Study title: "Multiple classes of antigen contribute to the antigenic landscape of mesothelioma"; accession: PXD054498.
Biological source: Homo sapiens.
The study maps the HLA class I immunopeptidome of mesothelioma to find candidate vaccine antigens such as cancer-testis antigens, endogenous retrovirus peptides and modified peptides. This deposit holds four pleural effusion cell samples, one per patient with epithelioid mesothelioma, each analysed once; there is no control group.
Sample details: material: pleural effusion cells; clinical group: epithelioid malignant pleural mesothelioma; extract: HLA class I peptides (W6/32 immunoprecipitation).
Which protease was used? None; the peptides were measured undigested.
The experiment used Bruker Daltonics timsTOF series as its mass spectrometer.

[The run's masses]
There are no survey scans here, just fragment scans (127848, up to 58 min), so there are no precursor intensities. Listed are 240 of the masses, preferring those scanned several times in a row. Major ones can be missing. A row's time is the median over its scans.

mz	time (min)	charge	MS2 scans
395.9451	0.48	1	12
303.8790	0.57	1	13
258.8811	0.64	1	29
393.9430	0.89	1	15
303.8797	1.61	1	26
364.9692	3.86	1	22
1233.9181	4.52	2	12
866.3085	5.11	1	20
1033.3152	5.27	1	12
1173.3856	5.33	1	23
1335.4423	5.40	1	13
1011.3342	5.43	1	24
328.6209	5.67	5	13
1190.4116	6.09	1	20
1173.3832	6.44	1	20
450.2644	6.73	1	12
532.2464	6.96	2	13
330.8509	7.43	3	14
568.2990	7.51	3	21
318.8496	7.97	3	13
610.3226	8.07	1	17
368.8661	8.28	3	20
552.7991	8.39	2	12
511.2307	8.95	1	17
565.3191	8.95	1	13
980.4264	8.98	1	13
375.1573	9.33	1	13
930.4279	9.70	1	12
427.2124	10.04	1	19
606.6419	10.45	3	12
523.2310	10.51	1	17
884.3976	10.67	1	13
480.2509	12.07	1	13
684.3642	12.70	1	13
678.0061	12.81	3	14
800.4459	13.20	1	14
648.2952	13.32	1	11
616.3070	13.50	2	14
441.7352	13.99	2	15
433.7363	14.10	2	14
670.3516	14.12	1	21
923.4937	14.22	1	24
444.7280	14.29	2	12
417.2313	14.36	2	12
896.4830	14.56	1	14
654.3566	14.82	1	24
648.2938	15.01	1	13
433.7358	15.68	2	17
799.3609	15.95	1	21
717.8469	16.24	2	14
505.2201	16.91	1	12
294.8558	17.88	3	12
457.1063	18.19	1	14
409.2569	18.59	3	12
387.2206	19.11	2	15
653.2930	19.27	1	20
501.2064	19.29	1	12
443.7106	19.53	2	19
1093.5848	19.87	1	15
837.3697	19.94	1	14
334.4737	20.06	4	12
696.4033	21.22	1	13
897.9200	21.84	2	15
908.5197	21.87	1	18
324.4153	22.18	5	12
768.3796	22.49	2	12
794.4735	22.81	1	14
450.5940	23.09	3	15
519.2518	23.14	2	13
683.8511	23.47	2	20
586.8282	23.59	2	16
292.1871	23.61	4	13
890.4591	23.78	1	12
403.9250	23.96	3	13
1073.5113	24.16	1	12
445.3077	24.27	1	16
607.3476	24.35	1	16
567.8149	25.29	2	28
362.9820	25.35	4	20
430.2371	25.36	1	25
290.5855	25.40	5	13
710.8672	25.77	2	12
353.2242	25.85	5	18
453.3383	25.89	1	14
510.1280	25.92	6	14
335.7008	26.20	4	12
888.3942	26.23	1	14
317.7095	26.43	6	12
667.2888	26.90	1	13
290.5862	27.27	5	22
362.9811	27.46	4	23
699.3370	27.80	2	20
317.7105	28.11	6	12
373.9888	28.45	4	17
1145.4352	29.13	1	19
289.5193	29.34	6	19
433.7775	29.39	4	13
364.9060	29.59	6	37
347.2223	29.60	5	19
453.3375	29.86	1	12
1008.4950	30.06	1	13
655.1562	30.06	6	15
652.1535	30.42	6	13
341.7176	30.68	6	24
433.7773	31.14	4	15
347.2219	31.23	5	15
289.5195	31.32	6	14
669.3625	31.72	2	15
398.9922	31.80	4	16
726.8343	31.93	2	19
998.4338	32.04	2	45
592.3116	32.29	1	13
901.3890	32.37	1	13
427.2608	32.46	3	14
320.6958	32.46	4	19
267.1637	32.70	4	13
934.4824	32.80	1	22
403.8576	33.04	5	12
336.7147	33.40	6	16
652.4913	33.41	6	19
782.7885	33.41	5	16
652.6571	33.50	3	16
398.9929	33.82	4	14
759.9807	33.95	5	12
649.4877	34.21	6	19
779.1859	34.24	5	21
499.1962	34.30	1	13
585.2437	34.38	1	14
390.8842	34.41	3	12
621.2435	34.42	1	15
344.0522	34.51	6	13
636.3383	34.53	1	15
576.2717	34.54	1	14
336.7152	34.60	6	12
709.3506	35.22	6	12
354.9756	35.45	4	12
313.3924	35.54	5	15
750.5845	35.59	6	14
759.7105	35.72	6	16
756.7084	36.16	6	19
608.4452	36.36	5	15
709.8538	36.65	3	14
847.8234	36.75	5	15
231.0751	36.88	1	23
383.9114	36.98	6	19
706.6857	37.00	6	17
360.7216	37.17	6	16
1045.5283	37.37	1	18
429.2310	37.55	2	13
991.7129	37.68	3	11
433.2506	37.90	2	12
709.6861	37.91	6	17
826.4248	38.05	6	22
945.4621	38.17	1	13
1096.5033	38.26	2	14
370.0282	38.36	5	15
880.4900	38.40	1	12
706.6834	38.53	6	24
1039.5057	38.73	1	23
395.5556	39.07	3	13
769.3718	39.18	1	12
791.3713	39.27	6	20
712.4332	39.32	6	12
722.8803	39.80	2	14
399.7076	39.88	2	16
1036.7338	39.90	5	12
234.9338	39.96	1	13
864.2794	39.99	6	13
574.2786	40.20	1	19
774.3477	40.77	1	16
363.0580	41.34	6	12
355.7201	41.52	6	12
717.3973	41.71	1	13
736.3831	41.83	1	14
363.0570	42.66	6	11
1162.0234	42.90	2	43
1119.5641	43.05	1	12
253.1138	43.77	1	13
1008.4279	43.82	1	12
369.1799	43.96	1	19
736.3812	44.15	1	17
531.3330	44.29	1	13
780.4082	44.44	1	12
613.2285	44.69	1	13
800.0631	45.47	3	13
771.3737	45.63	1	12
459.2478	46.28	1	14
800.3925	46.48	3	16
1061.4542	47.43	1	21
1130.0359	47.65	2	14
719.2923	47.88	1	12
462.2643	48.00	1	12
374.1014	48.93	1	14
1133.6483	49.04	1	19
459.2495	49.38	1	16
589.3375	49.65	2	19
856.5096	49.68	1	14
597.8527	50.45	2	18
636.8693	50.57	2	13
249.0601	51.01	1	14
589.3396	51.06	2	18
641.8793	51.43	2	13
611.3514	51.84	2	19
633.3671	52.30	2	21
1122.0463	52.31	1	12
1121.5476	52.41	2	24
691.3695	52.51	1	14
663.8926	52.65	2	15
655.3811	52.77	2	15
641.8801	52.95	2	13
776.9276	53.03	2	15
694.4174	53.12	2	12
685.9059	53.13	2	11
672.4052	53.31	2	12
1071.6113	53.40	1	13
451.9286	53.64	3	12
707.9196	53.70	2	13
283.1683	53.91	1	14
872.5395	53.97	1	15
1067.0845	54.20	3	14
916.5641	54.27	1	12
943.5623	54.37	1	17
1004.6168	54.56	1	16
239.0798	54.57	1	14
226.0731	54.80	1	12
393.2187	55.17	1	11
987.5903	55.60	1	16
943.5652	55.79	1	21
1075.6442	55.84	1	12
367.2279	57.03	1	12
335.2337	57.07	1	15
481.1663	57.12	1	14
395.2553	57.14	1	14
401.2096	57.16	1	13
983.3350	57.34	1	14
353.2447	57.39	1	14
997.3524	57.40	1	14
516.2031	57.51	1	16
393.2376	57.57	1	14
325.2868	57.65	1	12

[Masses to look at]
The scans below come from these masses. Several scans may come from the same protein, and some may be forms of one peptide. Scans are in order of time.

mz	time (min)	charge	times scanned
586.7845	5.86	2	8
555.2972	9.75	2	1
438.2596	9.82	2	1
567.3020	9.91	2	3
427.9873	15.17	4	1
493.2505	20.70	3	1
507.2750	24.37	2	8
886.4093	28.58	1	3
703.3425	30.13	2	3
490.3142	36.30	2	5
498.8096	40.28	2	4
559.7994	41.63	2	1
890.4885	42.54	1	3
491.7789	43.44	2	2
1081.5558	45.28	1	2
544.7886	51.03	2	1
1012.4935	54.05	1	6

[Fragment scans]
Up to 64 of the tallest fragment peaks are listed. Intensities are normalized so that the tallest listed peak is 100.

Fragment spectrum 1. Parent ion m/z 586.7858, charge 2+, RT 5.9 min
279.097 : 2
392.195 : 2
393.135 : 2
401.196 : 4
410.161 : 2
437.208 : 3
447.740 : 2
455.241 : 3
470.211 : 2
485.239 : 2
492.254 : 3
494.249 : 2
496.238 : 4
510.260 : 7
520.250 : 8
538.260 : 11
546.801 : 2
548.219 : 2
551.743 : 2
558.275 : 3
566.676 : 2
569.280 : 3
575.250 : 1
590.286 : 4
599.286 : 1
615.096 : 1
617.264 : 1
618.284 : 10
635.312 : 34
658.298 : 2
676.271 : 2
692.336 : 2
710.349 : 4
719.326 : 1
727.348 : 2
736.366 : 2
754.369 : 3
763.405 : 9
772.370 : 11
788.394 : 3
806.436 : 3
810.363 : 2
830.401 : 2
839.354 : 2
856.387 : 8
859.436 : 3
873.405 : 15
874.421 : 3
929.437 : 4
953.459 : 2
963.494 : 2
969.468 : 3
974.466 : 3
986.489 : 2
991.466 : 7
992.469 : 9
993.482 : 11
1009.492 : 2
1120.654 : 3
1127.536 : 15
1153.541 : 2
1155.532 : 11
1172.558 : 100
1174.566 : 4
Matches: {"GEITHPKNNY": "99%"}
Source protein: SPATS2-like protein (SPATS2L, Q9NUQ6)
Explained peaks: 279.097 [y2-NH3] | 393.135 [y3-NH3] | 401.196 [b4] | 410.161 [y3] | 437.208 [y7^2+] | 485.239 [y8-NH3^2+] | 496.238 [b9^2+] | 510.260 [a5] | 520.250 [b5-H2O] | 538.260 [b5] | 558.275 [y9^2+] | 618.284 [y5-NH3] | 635.312 [b6] | 763.405 [b7] | 772.370 [y6] | 856.387 [y7-NH3] | 859.436 [b8-H2O] | 873.405 [y7] | 874.421 [y7 iso1] | 963.494 [a9] | 969.468 [y8-NH3] | 974.466 [b9-NH3] | 986.489 [y8] | 991.466 [b9] | 1172.558 [p]

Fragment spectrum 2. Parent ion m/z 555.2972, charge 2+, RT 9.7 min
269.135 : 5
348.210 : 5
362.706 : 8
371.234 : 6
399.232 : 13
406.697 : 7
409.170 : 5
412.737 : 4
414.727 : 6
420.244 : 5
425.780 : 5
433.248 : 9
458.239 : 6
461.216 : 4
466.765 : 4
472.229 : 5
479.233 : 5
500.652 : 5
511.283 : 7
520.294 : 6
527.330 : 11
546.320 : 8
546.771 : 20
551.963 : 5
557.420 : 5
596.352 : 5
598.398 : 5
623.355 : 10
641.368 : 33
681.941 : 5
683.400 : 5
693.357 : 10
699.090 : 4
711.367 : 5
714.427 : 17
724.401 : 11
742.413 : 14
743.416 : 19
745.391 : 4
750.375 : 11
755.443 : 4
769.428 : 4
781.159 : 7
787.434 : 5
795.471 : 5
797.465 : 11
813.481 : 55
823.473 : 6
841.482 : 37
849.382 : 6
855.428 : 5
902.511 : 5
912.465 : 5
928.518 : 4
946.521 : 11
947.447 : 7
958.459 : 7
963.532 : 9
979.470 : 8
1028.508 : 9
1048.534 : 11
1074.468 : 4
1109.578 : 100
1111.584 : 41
Matches: {"RELKNTVSY": "99%"}
Source protein: NF-kappa-B inhibitor zeta (NFKBIZ, Q9BYH8)
Explained peaks: 362.706 [b6-H2O^2+] | 371.234 [a3] | 399.232 [b3] | 412.737 [y7^2+] | 527.330 [b4] | 546.771 [p-NH3^2+] | 623.355 [b5-H2O] | 641.368 [b5] | 693.357 [y6-H2O] | 711.367 [y6] | 714.427 [a6] | 724.401 [b6-H2O] | 742.413 [b6] | 813.481 [a7] | 823.473 [b7-H2O] | 841.482 [b7] | 928.518 [b8] | 1109.578 [p]

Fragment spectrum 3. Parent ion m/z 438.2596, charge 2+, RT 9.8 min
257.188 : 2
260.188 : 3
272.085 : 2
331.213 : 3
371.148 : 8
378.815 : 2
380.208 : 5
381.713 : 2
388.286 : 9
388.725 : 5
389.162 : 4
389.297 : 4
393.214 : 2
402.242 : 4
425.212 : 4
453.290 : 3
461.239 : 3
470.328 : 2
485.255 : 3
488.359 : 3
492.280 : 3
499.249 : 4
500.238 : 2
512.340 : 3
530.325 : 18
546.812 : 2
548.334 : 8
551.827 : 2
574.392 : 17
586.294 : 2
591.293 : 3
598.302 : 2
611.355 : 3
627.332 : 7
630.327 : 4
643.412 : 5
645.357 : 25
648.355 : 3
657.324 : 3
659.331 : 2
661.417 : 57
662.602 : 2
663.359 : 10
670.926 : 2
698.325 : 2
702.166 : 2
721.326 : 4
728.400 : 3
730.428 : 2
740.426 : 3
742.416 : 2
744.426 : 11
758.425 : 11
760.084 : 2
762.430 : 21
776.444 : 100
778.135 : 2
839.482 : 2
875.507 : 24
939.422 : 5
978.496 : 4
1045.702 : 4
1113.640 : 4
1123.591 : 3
Matches: {"VDSSVKKI": "99%"}
Source protein: SPATS2-like protein (SPATS2L, Q9NUQ6)
Explained peaks: 331.213 [y6^2+] | 371.148 [b4-H2O] | 380.208 [y7-NH3^2+] | 388.286 [y3] | 388.725 [y7^2+] | 389.162 [b4] | 470.328 [y4-NH3] | 574.392 [y5] | 643.412 [y6-H2O] | 661.417 [y6] | 744.426 [b7] | 758.425 [y7-H2O] | 776.444 [y7] | 875.507 [p]

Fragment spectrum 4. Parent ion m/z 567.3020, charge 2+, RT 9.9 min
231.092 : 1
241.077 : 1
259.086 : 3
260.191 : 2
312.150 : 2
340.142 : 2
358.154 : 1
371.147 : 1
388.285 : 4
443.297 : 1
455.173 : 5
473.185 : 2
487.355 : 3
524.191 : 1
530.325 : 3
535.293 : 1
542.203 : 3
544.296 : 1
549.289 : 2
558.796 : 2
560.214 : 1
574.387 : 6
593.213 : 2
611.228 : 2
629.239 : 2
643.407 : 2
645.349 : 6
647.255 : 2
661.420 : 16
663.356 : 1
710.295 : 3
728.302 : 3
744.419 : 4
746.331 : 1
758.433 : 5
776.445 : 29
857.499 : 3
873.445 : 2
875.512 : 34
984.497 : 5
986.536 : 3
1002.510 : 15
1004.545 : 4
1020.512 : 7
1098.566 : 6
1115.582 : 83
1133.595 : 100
Relative to scan 3, the neutral mass is about 258.08 Da heavier. The peaks in common include scan 3's y3, y5, y6 and y7. Shifted by that mass: scan 3's b4 to 647.255 (b6 here), b7 to 1002.510 (b9 here).
Matches: {"EEVDSSVKKI": "99%"}
Source protein: SPATS2-like protein (SPATS2L, Q9NUQ6)
Explained peaks: 231.092 [a2] | 241.077 [b2-H2O] | 259.086 [b2] | 260.191 [y2] | 340.142 [b3-H2O] | 358.154 [b3] | 388.285 [y3] | 443.297 [int SVKK] | 455.173 [b4-H2O] | 473.185 [b4] | 487.355 [y4] | 542.203 [b5-H2O] | 558.796 [p-NH3^2+] | 560.214 [b5] | 574.387 [y5] | 629.239 [b6-H2O] | 643.407 [y6-H2O] | 647.255 [b6] | 661.420 [y6] | 728.302 [b7-H2O] | 746.331 [b7] | 758.433 [y7-H2O] | 776.445 [y7] | 857.499 [y8-H2O] | 875.512 [y8] | 984.497 [b9-H2O] | 986.536 [y9-H2O] | 1002.510 [b9] | 1004.545 [y9] | 1133.595 [p]

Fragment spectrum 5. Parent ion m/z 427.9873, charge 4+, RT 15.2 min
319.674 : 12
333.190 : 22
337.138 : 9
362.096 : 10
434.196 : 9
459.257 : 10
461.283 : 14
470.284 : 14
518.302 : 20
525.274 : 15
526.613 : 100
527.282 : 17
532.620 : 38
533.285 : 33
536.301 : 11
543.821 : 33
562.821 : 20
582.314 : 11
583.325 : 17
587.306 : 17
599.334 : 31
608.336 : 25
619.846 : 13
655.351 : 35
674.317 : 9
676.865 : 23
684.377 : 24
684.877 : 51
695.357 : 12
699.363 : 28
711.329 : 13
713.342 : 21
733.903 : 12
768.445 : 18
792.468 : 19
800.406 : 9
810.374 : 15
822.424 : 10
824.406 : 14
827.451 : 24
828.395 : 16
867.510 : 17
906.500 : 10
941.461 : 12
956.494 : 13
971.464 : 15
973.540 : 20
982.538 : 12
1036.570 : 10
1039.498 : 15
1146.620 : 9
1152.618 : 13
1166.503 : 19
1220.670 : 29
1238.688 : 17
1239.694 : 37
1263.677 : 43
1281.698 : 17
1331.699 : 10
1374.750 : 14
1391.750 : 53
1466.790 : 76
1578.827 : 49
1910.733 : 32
Matches: {"IEVENKEVLHGKKW": "99%"}
Source protein: Protein mono-ADP-ribosyltransferase PARP14 (PARP14, Q460N5)
Explained peaks: 319.674 [y5-NH3^2+] | 333.190 [y2] | 461.283 [y3] | 518.302 [y4] | 532.620 [y13^3+] | 562.821 [y9^2+] | 587.306 [b10-H2O^2+] | 619.846 [y10^2+] | 655.351 [y5] | 684.377 [y11^2+] | 695.357 [b6-H2O] | 733.903 [y12^2+] | 768.445 [y6] | 824.406 [b7-H2O] | 867.510 [y7] | 1036.570 [b9-H2O] | 1220.670 [y10-H2O] | 1238.688 [y10] | 1466.790 [y12] | 1578.827 [y13-NH3]

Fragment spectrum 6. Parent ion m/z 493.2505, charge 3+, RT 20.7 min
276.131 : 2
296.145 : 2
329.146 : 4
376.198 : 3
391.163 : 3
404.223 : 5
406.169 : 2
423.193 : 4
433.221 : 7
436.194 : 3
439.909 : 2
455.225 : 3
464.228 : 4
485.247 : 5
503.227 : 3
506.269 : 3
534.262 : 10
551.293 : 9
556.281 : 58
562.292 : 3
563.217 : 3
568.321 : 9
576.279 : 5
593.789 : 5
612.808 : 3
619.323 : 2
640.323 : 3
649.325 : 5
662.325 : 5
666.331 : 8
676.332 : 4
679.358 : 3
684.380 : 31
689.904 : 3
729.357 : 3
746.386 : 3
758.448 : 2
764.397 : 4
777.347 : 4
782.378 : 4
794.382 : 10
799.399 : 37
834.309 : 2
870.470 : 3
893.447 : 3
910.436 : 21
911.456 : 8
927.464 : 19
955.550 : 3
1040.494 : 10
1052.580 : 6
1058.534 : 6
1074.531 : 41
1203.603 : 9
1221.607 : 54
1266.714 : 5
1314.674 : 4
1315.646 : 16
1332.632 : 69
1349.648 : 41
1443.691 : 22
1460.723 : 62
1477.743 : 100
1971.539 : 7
Matches: {"KQFFQDKARFY": "99%"}
Source protein: Protein mono-ADP-ribosyltransferase PARP14 (PARP14, Q460N5)
Explained peaks: 276.131 [int QF] | 329.146 [y2] | 391.163 [int FQD] | 404.223 [b3] | 423.193 [int QFF] | 455.225 [y7-H2O^2+] | 464.228 [y7^2+] | 485.247 [y3] | 534.262 [b4-NH3] | 551.293 [b4] | 556.281 [y4] | 640.323 [b10-NH3^2+] | 662.325 [b5-NH3] | 666.331 [y10-H2O^2+] | 679.358 [b5] | 684.380 [y5] | 777.347 [b6-NH3] | 782.378 [y6-NH3] | 794.382 [b6] | 799.399 [y6] | 910.436 [y7-NH3] | 927.464 [y7] | 1074.531 [y8] | 1203.603 [y9-H2O] | 1221.607 [y9] | 1332.632 [y10-NH3] | 1349.648 [y10] | 1477.743 [p]

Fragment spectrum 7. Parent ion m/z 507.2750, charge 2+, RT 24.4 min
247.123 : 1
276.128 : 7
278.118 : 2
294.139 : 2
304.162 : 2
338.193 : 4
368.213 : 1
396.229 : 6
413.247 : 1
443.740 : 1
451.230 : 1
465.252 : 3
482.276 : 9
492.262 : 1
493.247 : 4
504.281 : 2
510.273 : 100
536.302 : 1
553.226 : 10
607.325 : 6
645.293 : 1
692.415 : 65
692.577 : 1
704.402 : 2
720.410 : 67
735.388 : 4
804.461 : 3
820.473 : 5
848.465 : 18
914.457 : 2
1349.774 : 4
Matches: {"RPAANPIQF": "75%", "HTALSPLQF": "15%"}
Different peptides fit this precursor.
Source protein: Ribonucleoside-diphosphate reductase large subunit (RRM1, P23921), if the peptide is right
Explained peaks under the best match: 247.123 [b5-NH3^2+] | 276.128 [y2-H2O] | 294.139 [y2] | 304.162 [b6^2+] | 396.229 [b4] | 451.230 [int PAANP] | 482.276 [a5] | 492.262 [b5-H2O] | 493.247 [b5-NH3] | 504.281 [y4] | 510.273 [b5] | 607.325 [b6] | 692.415 [a7] | 720.410 [b7] | 820.473 [a8] | 848.465 [b8]

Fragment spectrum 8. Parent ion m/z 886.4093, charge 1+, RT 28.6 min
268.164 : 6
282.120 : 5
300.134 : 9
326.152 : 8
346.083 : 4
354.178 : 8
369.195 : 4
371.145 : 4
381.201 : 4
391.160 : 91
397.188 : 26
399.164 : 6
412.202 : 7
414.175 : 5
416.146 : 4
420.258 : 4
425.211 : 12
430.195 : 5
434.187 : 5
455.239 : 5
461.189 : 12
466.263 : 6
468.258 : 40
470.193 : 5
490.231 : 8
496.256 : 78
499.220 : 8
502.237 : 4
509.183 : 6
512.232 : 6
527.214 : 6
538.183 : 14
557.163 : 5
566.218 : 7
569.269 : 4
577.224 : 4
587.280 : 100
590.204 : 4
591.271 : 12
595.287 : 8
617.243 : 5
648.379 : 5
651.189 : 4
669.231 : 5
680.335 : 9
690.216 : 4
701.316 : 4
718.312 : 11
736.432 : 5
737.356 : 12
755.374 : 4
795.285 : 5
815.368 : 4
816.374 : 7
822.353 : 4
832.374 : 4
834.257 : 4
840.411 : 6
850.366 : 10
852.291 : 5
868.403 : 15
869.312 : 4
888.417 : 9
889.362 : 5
Matches: {"APMPVPSGM": "99%"}
Source protein: Sterol regulatory element-binding protein cleavage-activating protein (SCAP, Q12770)
Explained peaks: 300.134 [b3] | 326.152 [int PMP] | 369.195 [a4] | 391.160 [y4] | 397.188 [b4] | 425.211 [int PMPV] | 468.258 [a5] | 490.231 [y5] | 496.256 [b5] | 569.269 [y6-H2O] | 587.280 [y6] | 680.335 [b7] | 718.312 [y7] | 737.356 [b8] | 815.368 [y8] | 868.403 [p-H2O]

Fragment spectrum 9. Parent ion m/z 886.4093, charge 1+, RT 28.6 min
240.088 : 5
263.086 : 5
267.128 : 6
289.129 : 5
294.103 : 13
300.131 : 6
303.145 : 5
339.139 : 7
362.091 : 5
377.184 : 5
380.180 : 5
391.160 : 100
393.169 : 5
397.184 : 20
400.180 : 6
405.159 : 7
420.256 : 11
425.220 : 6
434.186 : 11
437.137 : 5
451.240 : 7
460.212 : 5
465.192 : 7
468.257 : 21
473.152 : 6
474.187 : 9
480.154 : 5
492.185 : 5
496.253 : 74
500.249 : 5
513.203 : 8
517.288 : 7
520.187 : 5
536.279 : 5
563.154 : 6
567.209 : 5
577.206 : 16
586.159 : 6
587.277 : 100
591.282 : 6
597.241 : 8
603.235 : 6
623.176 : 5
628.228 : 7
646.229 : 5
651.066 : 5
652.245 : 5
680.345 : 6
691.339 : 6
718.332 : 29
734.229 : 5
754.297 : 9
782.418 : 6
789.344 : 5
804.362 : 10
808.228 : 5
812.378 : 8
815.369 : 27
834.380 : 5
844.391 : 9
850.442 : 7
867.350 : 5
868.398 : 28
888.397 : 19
The same precursor as scan 8 and at about the same time. The peaks in common include scan 8's b3, b4, b5, b7, y4, y6 and y8.
Matches: {"APMPVPSGM": "99%"}
Source protein: Sterol regulatory element-binding protein cleavage-activating protein (SCAP, Q12770)
Explained peaks: 294.103 [y3] | 300.131 [b3] | 391.160 [y4] | 397.184 [b4] | 425.220 [int PMPV] | 468.257 [a5] | 496.253 [b5] | 587.277 [y6] | 680.345 [b7] | 718.332 [y7] | 815.369 [y8] | 868.398 [p-H2O]

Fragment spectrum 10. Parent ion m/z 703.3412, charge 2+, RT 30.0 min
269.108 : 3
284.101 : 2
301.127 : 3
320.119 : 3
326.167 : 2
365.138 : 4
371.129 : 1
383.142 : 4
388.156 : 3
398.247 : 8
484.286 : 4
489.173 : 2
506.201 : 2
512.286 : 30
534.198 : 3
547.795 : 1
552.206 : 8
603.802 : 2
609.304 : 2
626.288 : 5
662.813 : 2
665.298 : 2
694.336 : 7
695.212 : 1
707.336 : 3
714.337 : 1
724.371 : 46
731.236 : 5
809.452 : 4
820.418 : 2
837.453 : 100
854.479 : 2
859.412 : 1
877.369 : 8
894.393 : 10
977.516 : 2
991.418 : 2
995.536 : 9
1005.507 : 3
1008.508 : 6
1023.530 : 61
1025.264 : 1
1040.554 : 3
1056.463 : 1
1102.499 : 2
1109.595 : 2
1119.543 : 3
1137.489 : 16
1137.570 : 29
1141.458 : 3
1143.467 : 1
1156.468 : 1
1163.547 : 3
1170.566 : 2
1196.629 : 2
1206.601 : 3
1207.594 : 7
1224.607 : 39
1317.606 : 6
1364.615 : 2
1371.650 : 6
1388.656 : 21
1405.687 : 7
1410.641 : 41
Matches: {"RIQNPDLWNSY": "99%"}
Source protein: Protein mono-ADP-ribosyltransferase PARP14 (PARP14, Q460N5)
Explained peaks: 269.108 [y2] | 301.127 [int WN] | 326.167 [int PDL] | 365.138 [y3-H2O] | 388.156 [int WNS] | 398.247 [b3] | 512.286 [b4] | 552.206 [y4-NH3] | 603.802 [b10-H2O^2+] | 626.288 [int PDLWN] | 665.298 [y5-NH3] | 694.336 [p-H2O^2+] | 707.336 [b6-NH3] | 724.371 [b6] | 809.452 [a7] | 820.418 [b7-NH3] | 837.453 [b7] | 877.369 [y7-NH3] | 894.393 [y7] | 991.418 [y8-NH3] | 995.536 [a8] | 1005.507 [b8-H2O] | 1023.530 [b8] | 1119.543 [b9-H2O] | 1137.570 [b9] | 1206.601 [b10-H2O] | 1207.594 [b10-NH3] | 1224.607 [b10] | 1405.687 [p]

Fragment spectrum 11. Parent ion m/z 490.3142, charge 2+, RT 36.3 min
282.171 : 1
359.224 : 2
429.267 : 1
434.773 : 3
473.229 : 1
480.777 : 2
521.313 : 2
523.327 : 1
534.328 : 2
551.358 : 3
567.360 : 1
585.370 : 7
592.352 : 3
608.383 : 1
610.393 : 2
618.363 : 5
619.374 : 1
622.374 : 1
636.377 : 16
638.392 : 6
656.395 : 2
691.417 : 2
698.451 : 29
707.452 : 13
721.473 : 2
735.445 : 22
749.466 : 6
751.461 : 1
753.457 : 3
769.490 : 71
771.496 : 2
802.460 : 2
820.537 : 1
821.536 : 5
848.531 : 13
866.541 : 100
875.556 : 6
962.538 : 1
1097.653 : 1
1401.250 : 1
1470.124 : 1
Matches: {"LPALRPTVL": "99%"}
Source protein: Carbohydrate-responsive element-binding protein (MLXIPL, Q9NP71)
Explained peaks: 429.267 [y4] | 534.328 [b5-NH3] | 551.358 [b5] | 567.360 [y5-H2O] | 585.370 [y5] | 636.377 [int PALRPT] | 698.451 [y6] | 721.473 [a7] | 749.466 [b7] | 769.490 [y7] | 820.537 [a8] | 848.531 [b8] | 866.541 [y8]

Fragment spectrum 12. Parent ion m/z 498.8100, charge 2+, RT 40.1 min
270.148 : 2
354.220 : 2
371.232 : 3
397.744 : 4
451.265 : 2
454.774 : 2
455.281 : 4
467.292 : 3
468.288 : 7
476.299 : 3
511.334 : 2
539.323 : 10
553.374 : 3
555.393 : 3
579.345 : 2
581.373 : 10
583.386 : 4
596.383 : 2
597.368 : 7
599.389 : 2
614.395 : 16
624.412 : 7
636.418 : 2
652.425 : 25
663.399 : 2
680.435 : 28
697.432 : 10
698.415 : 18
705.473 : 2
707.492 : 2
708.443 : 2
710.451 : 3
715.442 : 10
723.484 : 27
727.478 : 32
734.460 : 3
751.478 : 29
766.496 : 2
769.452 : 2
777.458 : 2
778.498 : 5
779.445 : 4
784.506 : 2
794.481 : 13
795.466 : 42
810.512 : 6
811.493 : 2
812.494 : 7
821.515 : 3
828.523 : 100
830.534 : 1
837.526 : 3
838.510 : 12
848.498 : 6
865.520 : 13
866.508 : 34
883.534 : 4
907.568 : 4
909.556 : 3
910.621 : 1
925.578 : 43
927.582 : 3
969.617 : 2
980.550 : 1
Matches: {"APTLRLVNL": "99%"}
Source protein: Protein disulfide-isomerase A2 (PDIA2, Q13087)
Explained peaks: 371.232 [int TLR] | 468.288 [int PTLR] | 511.334 [a5] | 539.323 [b5] | 581.373 [int PTLRL] | 597.368 [y5-NH3] | 614.395 [y5] | 680.435 [int PTLRLV] | 710.451 [y6-NH3] | 723.484 [a7] | 727.478 [y6] | 751.478 [b7] | 810.512 [y7-H2O] | 811.493 [y7-NH3] | 828.523 [y7] | 837.526 [a8] | 848.498 [b8-NH3] | 865.520 [b8] | 907.568 [y8-H2O] | 925.578 [y8]

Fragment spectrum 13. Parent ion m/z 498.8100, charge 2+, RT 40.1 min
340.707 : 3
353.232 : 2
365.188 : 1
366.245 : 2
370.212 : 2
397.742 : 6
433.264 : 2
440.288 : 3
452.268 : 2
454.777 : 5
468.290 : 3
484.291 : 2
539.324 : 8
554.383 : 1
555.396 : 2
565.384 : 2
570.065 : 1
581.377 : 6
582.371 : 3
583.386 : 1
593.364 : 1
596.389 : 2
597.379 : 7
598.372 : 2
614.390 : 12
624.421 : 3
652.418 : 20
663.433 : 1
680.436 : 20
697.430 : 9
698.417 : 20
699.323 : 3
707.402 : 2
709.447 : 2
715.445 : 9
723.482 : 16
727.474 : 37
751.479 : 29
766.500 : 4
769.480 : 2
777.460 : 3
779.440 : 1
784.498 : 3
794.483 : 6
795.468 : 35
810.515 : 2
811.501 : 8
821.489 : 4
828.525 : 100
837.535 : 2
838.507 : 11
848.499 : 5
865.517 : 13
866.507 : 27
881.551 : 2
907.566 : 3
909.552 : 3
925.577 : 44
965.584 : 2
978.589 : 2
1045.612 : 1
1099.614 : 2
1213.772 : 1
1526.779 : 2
The same precursor as scan 12 and at about the same time. The peaks in common include scan 12's b5, b7, b8, y5, y6, y7 and y8.
Matches: {"APTLRLVNL": "99%"}
Source protein: Protein disulfide-isomerase A2 (PDIA2, Q13087)
Explained peaks: 433.264 [b8^2+] | 440.288 [y4-H2O] | 454.777 [y8-NH3^2+] | 468.290 [int PTLR] | 539.324 [b5] | 581.377 [int PTLRL] | 582.371 [int PTLRL iso1] | 597.379 [y5-NH3] | 598.372 [y5-NH3 iso1] | 614.390 [y5] | 624.421 [a6] | 652.418 [b6] | 680.436 [int PTLRLV] | 723.482 [a7] | 727.474 [y6] | 751.479 [b7] | 810.515 [y7-H2O] | 811.501 [y7-NH3] | 828.525 [y7] | 837.535 [a8] | 848.499 [b8-NH3] | 865.517 [b8] | 907.566 [y8-H2O] | 925.577 [y8]

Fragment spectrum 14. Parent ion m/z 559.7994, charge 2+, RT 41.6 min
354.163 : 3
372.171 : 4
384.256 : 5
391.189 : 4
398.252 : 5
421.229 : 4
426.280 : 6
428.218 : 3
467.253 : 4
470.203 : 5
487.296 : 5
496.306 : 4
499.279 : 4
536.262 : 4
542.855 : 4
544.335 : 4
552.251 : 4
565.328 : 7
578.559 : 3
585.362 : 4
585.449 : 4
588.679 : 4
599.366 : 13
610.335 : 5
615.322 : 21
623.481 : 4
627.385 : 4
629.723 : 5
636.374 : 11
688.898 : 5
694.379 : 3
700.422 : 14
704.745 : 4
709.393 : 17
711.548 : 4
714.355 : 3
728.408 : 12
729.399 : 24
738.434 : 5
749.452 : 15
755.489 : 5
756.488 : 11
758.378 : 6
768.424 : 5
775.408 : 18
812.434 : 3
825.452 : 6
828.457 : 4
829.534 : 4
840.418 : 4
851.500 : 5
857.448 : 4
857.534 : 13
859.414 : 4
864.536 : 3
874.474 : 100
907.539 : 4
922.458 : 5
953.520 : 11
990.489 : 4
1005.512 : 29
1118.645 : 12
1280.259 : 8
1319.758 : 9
Matches: {"LMVDRLPQF": "99%"}
Source protein: AP-3 complex subunit delta-1 (AP3D1, O14617)
Explained peaks: 391.189 [y3] | 615.322 [b5] | 700.422 [a6] | 728.408 [b6] | 758.378 [y6-NH3] | 775.408 [y6] | 825.452 [b7] | 857.448 [y7-NH3] | 874.474 [y7] | 953.520 [b8] | 1005.512 [y8]

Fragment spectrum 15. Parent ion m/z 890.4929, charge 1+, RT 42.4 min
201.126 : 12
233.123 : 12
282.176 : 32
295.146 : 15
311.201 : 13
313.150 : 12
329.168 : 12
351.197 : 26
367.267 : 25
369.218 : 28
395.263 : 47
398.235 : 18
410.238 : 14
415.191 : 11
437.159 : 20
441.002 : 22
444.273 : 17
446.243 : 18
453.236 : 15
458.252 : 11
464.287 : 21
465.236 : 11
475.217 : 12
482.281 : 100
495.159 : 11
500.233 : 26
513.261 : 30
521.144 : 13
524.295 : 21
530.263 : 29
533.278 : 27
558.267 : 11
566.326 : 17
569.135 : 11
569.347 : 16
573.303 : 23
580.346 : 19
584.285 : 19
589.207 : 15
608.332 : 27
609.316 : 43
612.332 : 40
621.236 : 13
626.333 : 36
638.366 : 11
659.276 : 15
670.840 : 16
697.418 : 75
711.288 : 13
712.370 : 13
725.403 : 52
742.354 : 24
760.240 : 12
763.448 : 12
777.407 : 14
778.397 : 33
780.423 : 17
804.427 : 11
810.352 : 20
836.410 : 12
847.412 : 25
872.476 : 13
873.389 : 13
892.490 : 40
Matches: {"IPAISSGVF": "99%"}
Source protein: Protein mono-ADP-ribosyltransferase PARP14 (PARP14, Q460N5)
Explained peaks: 282.176 [b3] | 367.267 [a4] | 395.263 [b4] | 464.287 [b5-H2O] | 482.281 [b5] | 513.261 [int PAISSG] | 569.347 [b6] | 608.332 [b7-H2O] | 609.316 [y6] | 626.333 [b7] | 697.418 [a8] | 725.403 [b8] | 777.407 [y8] | 872.476 [p-H2O]

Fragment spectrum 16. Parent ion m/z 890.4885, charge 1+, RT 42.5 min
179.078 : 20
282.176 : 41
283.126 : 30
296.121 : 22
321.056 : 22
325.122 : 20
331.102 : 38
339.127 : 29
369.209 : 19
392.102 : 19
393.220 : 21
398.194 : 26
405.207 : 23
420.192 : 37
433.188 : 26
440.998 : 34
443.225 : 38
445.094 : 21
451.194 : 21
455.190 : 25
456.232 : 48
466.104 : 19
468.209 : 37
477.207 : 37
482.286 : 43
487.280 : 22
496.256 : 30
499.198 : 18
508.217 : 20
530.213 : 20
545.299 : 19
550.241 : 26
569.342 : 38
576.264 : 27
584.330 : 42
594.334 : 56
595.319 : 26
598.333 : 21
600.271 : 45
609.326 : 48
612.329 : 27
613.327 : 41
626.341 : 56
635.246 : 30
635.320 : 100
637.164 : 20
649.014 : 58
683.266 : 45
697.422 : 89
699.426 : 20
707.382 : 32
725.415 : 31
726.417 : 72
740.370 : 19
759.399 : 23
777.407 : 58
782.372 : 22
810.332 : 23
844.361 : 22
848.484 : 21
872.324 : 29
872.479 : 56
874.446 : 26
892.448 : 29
Same precursor as scan 15 and at about the same time. The peaks in common include scan 15's b3, b5, b6, b7, b8, y6 and y8.
Matches: {"IPAISSGVF": "99%"}
Source protein: Protein mono-ADP-ribosyltransferase PARP14 (PARP14, Q460N5)
Explained peaks: 282.176 [b3] | 369.209 [int PAIS] | 482.286 [b5] | 496.256 [y5] | 569.342 [b6] | 609.326 [y6] | 626.341 [b7] | 697.422 [a8] | 707.382 [b8-H2O] | 725.415 [b8] | 759.399 [y8-H2O] | 777.407 [y8] | 872.479 [p-H2O]

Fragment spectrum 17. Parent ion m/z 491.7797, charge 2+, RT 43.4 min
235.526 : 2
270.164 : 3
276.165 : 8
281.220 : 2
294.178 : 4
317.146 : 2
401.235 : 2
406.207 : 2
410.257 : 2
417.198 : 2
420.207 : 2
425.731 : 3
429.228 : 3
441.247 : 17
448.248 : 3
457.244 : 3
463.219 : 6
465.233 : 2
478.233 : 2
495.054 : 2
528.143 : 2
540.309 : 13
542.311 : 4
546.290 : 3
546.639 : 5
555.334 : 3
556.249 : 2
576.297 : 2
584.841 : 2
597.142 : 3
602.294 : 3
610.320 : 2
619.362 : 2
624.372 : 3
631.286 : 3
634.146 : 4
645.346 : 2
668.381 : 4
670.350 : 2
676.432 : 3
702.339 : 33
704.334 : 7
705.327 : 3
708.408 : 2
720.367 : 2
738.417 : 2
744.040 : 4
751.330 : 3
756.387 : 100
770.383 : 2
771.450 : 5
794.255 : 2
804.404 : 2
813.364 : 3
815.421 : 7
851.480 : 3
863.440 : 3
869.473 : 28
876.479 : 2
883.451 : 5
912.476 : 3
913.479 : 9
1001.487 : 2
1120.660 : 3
Matches: {"IISEVFKF": "99%"}
Source protein: Protein mono-ADP-ribosyltransferase PARP14 (PARP14, Q460N5)
Explained peaks: 276.165 [y2-H2O] | 294.178 [y2] | 429.228 [int ISEV] | 441.247 [y3] | 463.219 [int SEVF] | 540.309 [y4] | 542.311 [b5] | 756.387 [y6] | 869.473 [y7]

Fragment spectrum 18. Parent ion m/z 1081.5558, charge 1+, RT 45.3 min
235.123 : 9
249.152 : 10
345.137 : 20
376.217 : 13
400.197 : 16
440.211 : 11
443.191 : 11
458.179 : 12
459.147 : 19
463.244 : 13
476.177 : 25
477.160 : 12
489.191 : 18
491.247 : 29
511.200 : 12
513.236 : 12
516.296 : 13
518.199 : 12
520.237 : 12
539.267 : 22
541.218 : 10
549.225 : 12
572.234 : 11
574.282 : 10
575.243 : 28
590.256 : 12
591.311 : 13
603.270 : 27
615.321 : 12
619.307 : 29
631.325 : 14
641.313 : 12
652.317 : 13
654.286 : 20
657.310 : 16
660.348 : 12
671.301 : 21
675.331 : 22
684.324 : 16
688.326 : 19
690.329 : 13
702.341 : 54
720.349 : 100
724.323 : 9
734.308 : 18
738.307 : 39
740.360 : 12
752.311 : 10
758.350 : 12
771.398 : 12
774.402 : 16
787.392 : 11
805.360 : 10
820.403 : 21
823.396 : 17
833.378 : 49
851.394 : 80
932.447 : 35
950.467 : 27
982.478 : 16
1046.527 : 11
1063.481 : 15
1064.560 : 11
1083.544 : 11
Matches: {"VYIDQTMVL": "99%"}
Source protein: Sterol regulatory element-binding protein cleavage-activating protein (SCAP, Q12770)
Explained peaks: 345.137 [int DQT] | 376.217 [b3] | 463.244 [y4] | 476.177 [int DQTM] | 491.247 [b4] | 520.237 [int YIDQ] | 574.282 [y5-NH3] | 591.311 [y5] | 619.307 [b5] | 688.326 [y6-H2O] | 702.341 [b6-H2O] | 720.349 [b6] | 823.396 [a7] | 833.378 [b7-H2O] | 851.394 [b7] | 932.447 [b8-H2O] | 950.467 [b8] | 982.478 [y8] | 1064.560 [p-NH3]

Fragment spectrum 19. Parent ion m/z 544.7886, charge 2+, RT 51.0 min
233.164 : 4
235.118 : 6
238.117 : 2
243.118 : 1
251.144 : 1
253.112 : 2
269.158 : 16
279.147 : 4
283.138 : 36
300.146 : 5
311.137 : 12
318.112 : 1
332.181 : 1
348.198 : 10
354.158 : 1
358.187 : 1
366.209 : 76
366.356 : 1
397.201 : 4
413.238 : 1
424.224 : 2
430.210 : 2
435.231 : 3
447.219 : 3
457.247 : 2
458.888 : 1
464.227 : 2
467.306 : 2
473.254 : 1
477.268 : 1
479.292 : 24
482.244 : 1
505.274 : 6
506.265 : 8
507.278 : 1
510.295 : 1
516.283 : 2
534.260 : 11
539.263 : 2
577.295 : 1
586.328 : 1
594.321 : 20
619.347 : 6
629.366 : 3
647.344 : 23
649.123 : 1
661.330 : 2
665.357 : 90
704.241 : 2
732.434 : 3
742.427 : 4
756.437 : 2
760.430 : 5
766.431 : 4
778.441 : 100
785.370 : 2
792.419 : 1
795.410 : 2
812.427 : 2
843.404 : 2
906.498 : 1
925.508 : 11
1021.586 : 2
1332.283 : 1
Matches: {"YFIADLPHL": "99%"}
Source protein: Integrator complex subunit 4 (INTS4, Q96HW7)
Explained peaks: 235.118 [int PH] | 251.144 [y2-H2O] | 269.158 [y2] | 311.137 [b2] | 348.198 [y3-H2O] | 366.209 [y3] | 397.201 [int ADLP] | 413.238 [int IADL] | 424.224 [b3] | 447.219 [int FIAD] | 479.292 [y4] | 594.321 [y5] | 647.344 [y6-H2O] | 665.357 [y6] | 760.430 [y7-H2O] | 778.441 [y7] | 925.508 [y8]

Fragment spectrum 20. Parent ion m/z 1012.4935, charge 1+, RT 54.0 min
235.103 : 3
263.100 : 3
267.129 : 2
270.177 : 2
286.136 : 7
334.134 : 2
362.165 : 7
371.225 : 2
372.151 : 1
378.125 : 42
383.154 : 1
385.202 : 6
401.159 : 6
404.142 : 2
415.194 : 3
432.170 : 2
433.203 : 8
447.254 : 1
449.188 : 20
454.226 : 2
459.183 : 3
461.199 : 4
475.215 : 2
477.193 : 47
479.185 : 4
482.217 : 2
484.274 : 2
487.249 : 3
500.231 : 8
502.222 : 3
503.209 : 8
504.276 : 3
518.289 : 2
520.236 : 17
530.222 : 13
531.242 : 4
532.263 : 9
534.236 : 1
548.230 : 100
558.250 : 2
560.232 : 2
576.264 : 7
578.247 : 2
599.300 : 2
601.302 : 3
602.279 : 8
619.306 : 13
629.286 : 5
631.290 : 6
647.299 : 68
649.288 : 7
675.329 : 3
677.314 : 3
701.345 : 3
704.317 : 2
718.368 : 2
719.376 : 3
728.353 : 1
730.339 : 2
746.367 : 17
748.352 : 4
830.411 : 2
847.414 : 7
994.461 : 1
Matches: {"DFDVAVVTF": "99%"}
Source protein: Protein mono-ADP-ribosyltransferase PARP14 (PARP14, Q460N5)
Explained peaks: 235.103 [a2] | 263.100 [b2] | 267.129 [y2] | 270.177 [int VAV] | 286.136 [int DVA] | 362.165 [int FDV] | 371.225 [int AVVT] | 378.125 [b3] | 385.202 [int DVAV] | 433.203 [int FDVA] | 447.254 [y4-H2O] | 459.183 [b4-H2O] | 477.193 [b4] | 518.289 [y5-H2O] | 520.236 [a5] | 530.222 [b5-H2O] | 548.230 [b5] | 619.306 [a6] | 629.286 [b6-H2O] | 647.299 [b6] | 718.368 [a7] | 728.353 [b7-H2O] | 746.367 [b7] | 847.414 [b8]

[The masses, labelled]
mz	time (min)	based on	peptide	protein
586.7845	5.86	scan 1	GEITHPKNNY	SPATS2L
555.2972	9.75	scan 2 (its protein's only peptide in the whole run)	RELKNTVSY	NFKBIZ (rests on one peptide)
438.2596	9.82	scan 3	VDSSVKKI	SPATS2L
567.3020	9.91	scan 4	EEVDSSVKKI	SPATS2L
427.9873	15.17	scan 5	IEVENKEVLHGKKW	PARP14
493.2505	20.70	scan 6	KQFFQDKARFY	PARP14
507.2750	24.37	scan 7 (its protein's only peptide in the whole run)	RPAANPIQF (uncertain)	RRM1, if the peptide is right (rests on one peptide)
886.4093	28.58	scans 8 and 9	APMPVPSGM	SCAP
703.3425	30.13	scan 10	RIQNPDLWNSY	PARP14
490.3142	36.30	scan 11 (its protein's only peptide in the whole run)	LPALRPTVL	MLXIPL (rests on one peptide)
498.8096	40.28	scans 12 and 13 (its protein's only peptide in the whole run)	APTLRLVNL	PDIA2 (rests on one peptide)
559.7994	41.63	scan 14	LMVDRLPQF	AP3D1
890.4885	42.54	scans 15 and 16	IPAISSGVF	PARP14
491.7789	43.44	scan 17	IISEVFKF	PARP14
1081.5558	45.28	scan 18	VYIDQTMVL	SCAP
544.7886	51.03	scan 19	YFIADLPHL	INTS4
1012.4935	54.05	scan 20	DFDVAVVTF	PARP14

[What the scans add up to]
- Scans 1, 3 and 4: 3 peptides of SPATS2-like protein (SPATS2L, Q9NUQ6). These scans cover residues 244-253 and 352-361 of its 558 residues.
- Scans 5, 6, 10, 15, 16, 17 and 20: 6 peptides of Protein mono-ADP-ribosyltransferase PARP14 (PARP14, Q460N5). These scans cover residues 187-195, 601-614, 751-761, 918-926, 1148-1155 and 1650-1660 of its 1801 residues.
- Scans 8, 9 and 18: 2 peptides of Sterol regulatory element-binding protein cleavage-activating protein (SCAP, Q12770). These scans cover residues 559-567 and 1125-1133 of its 1279 residues.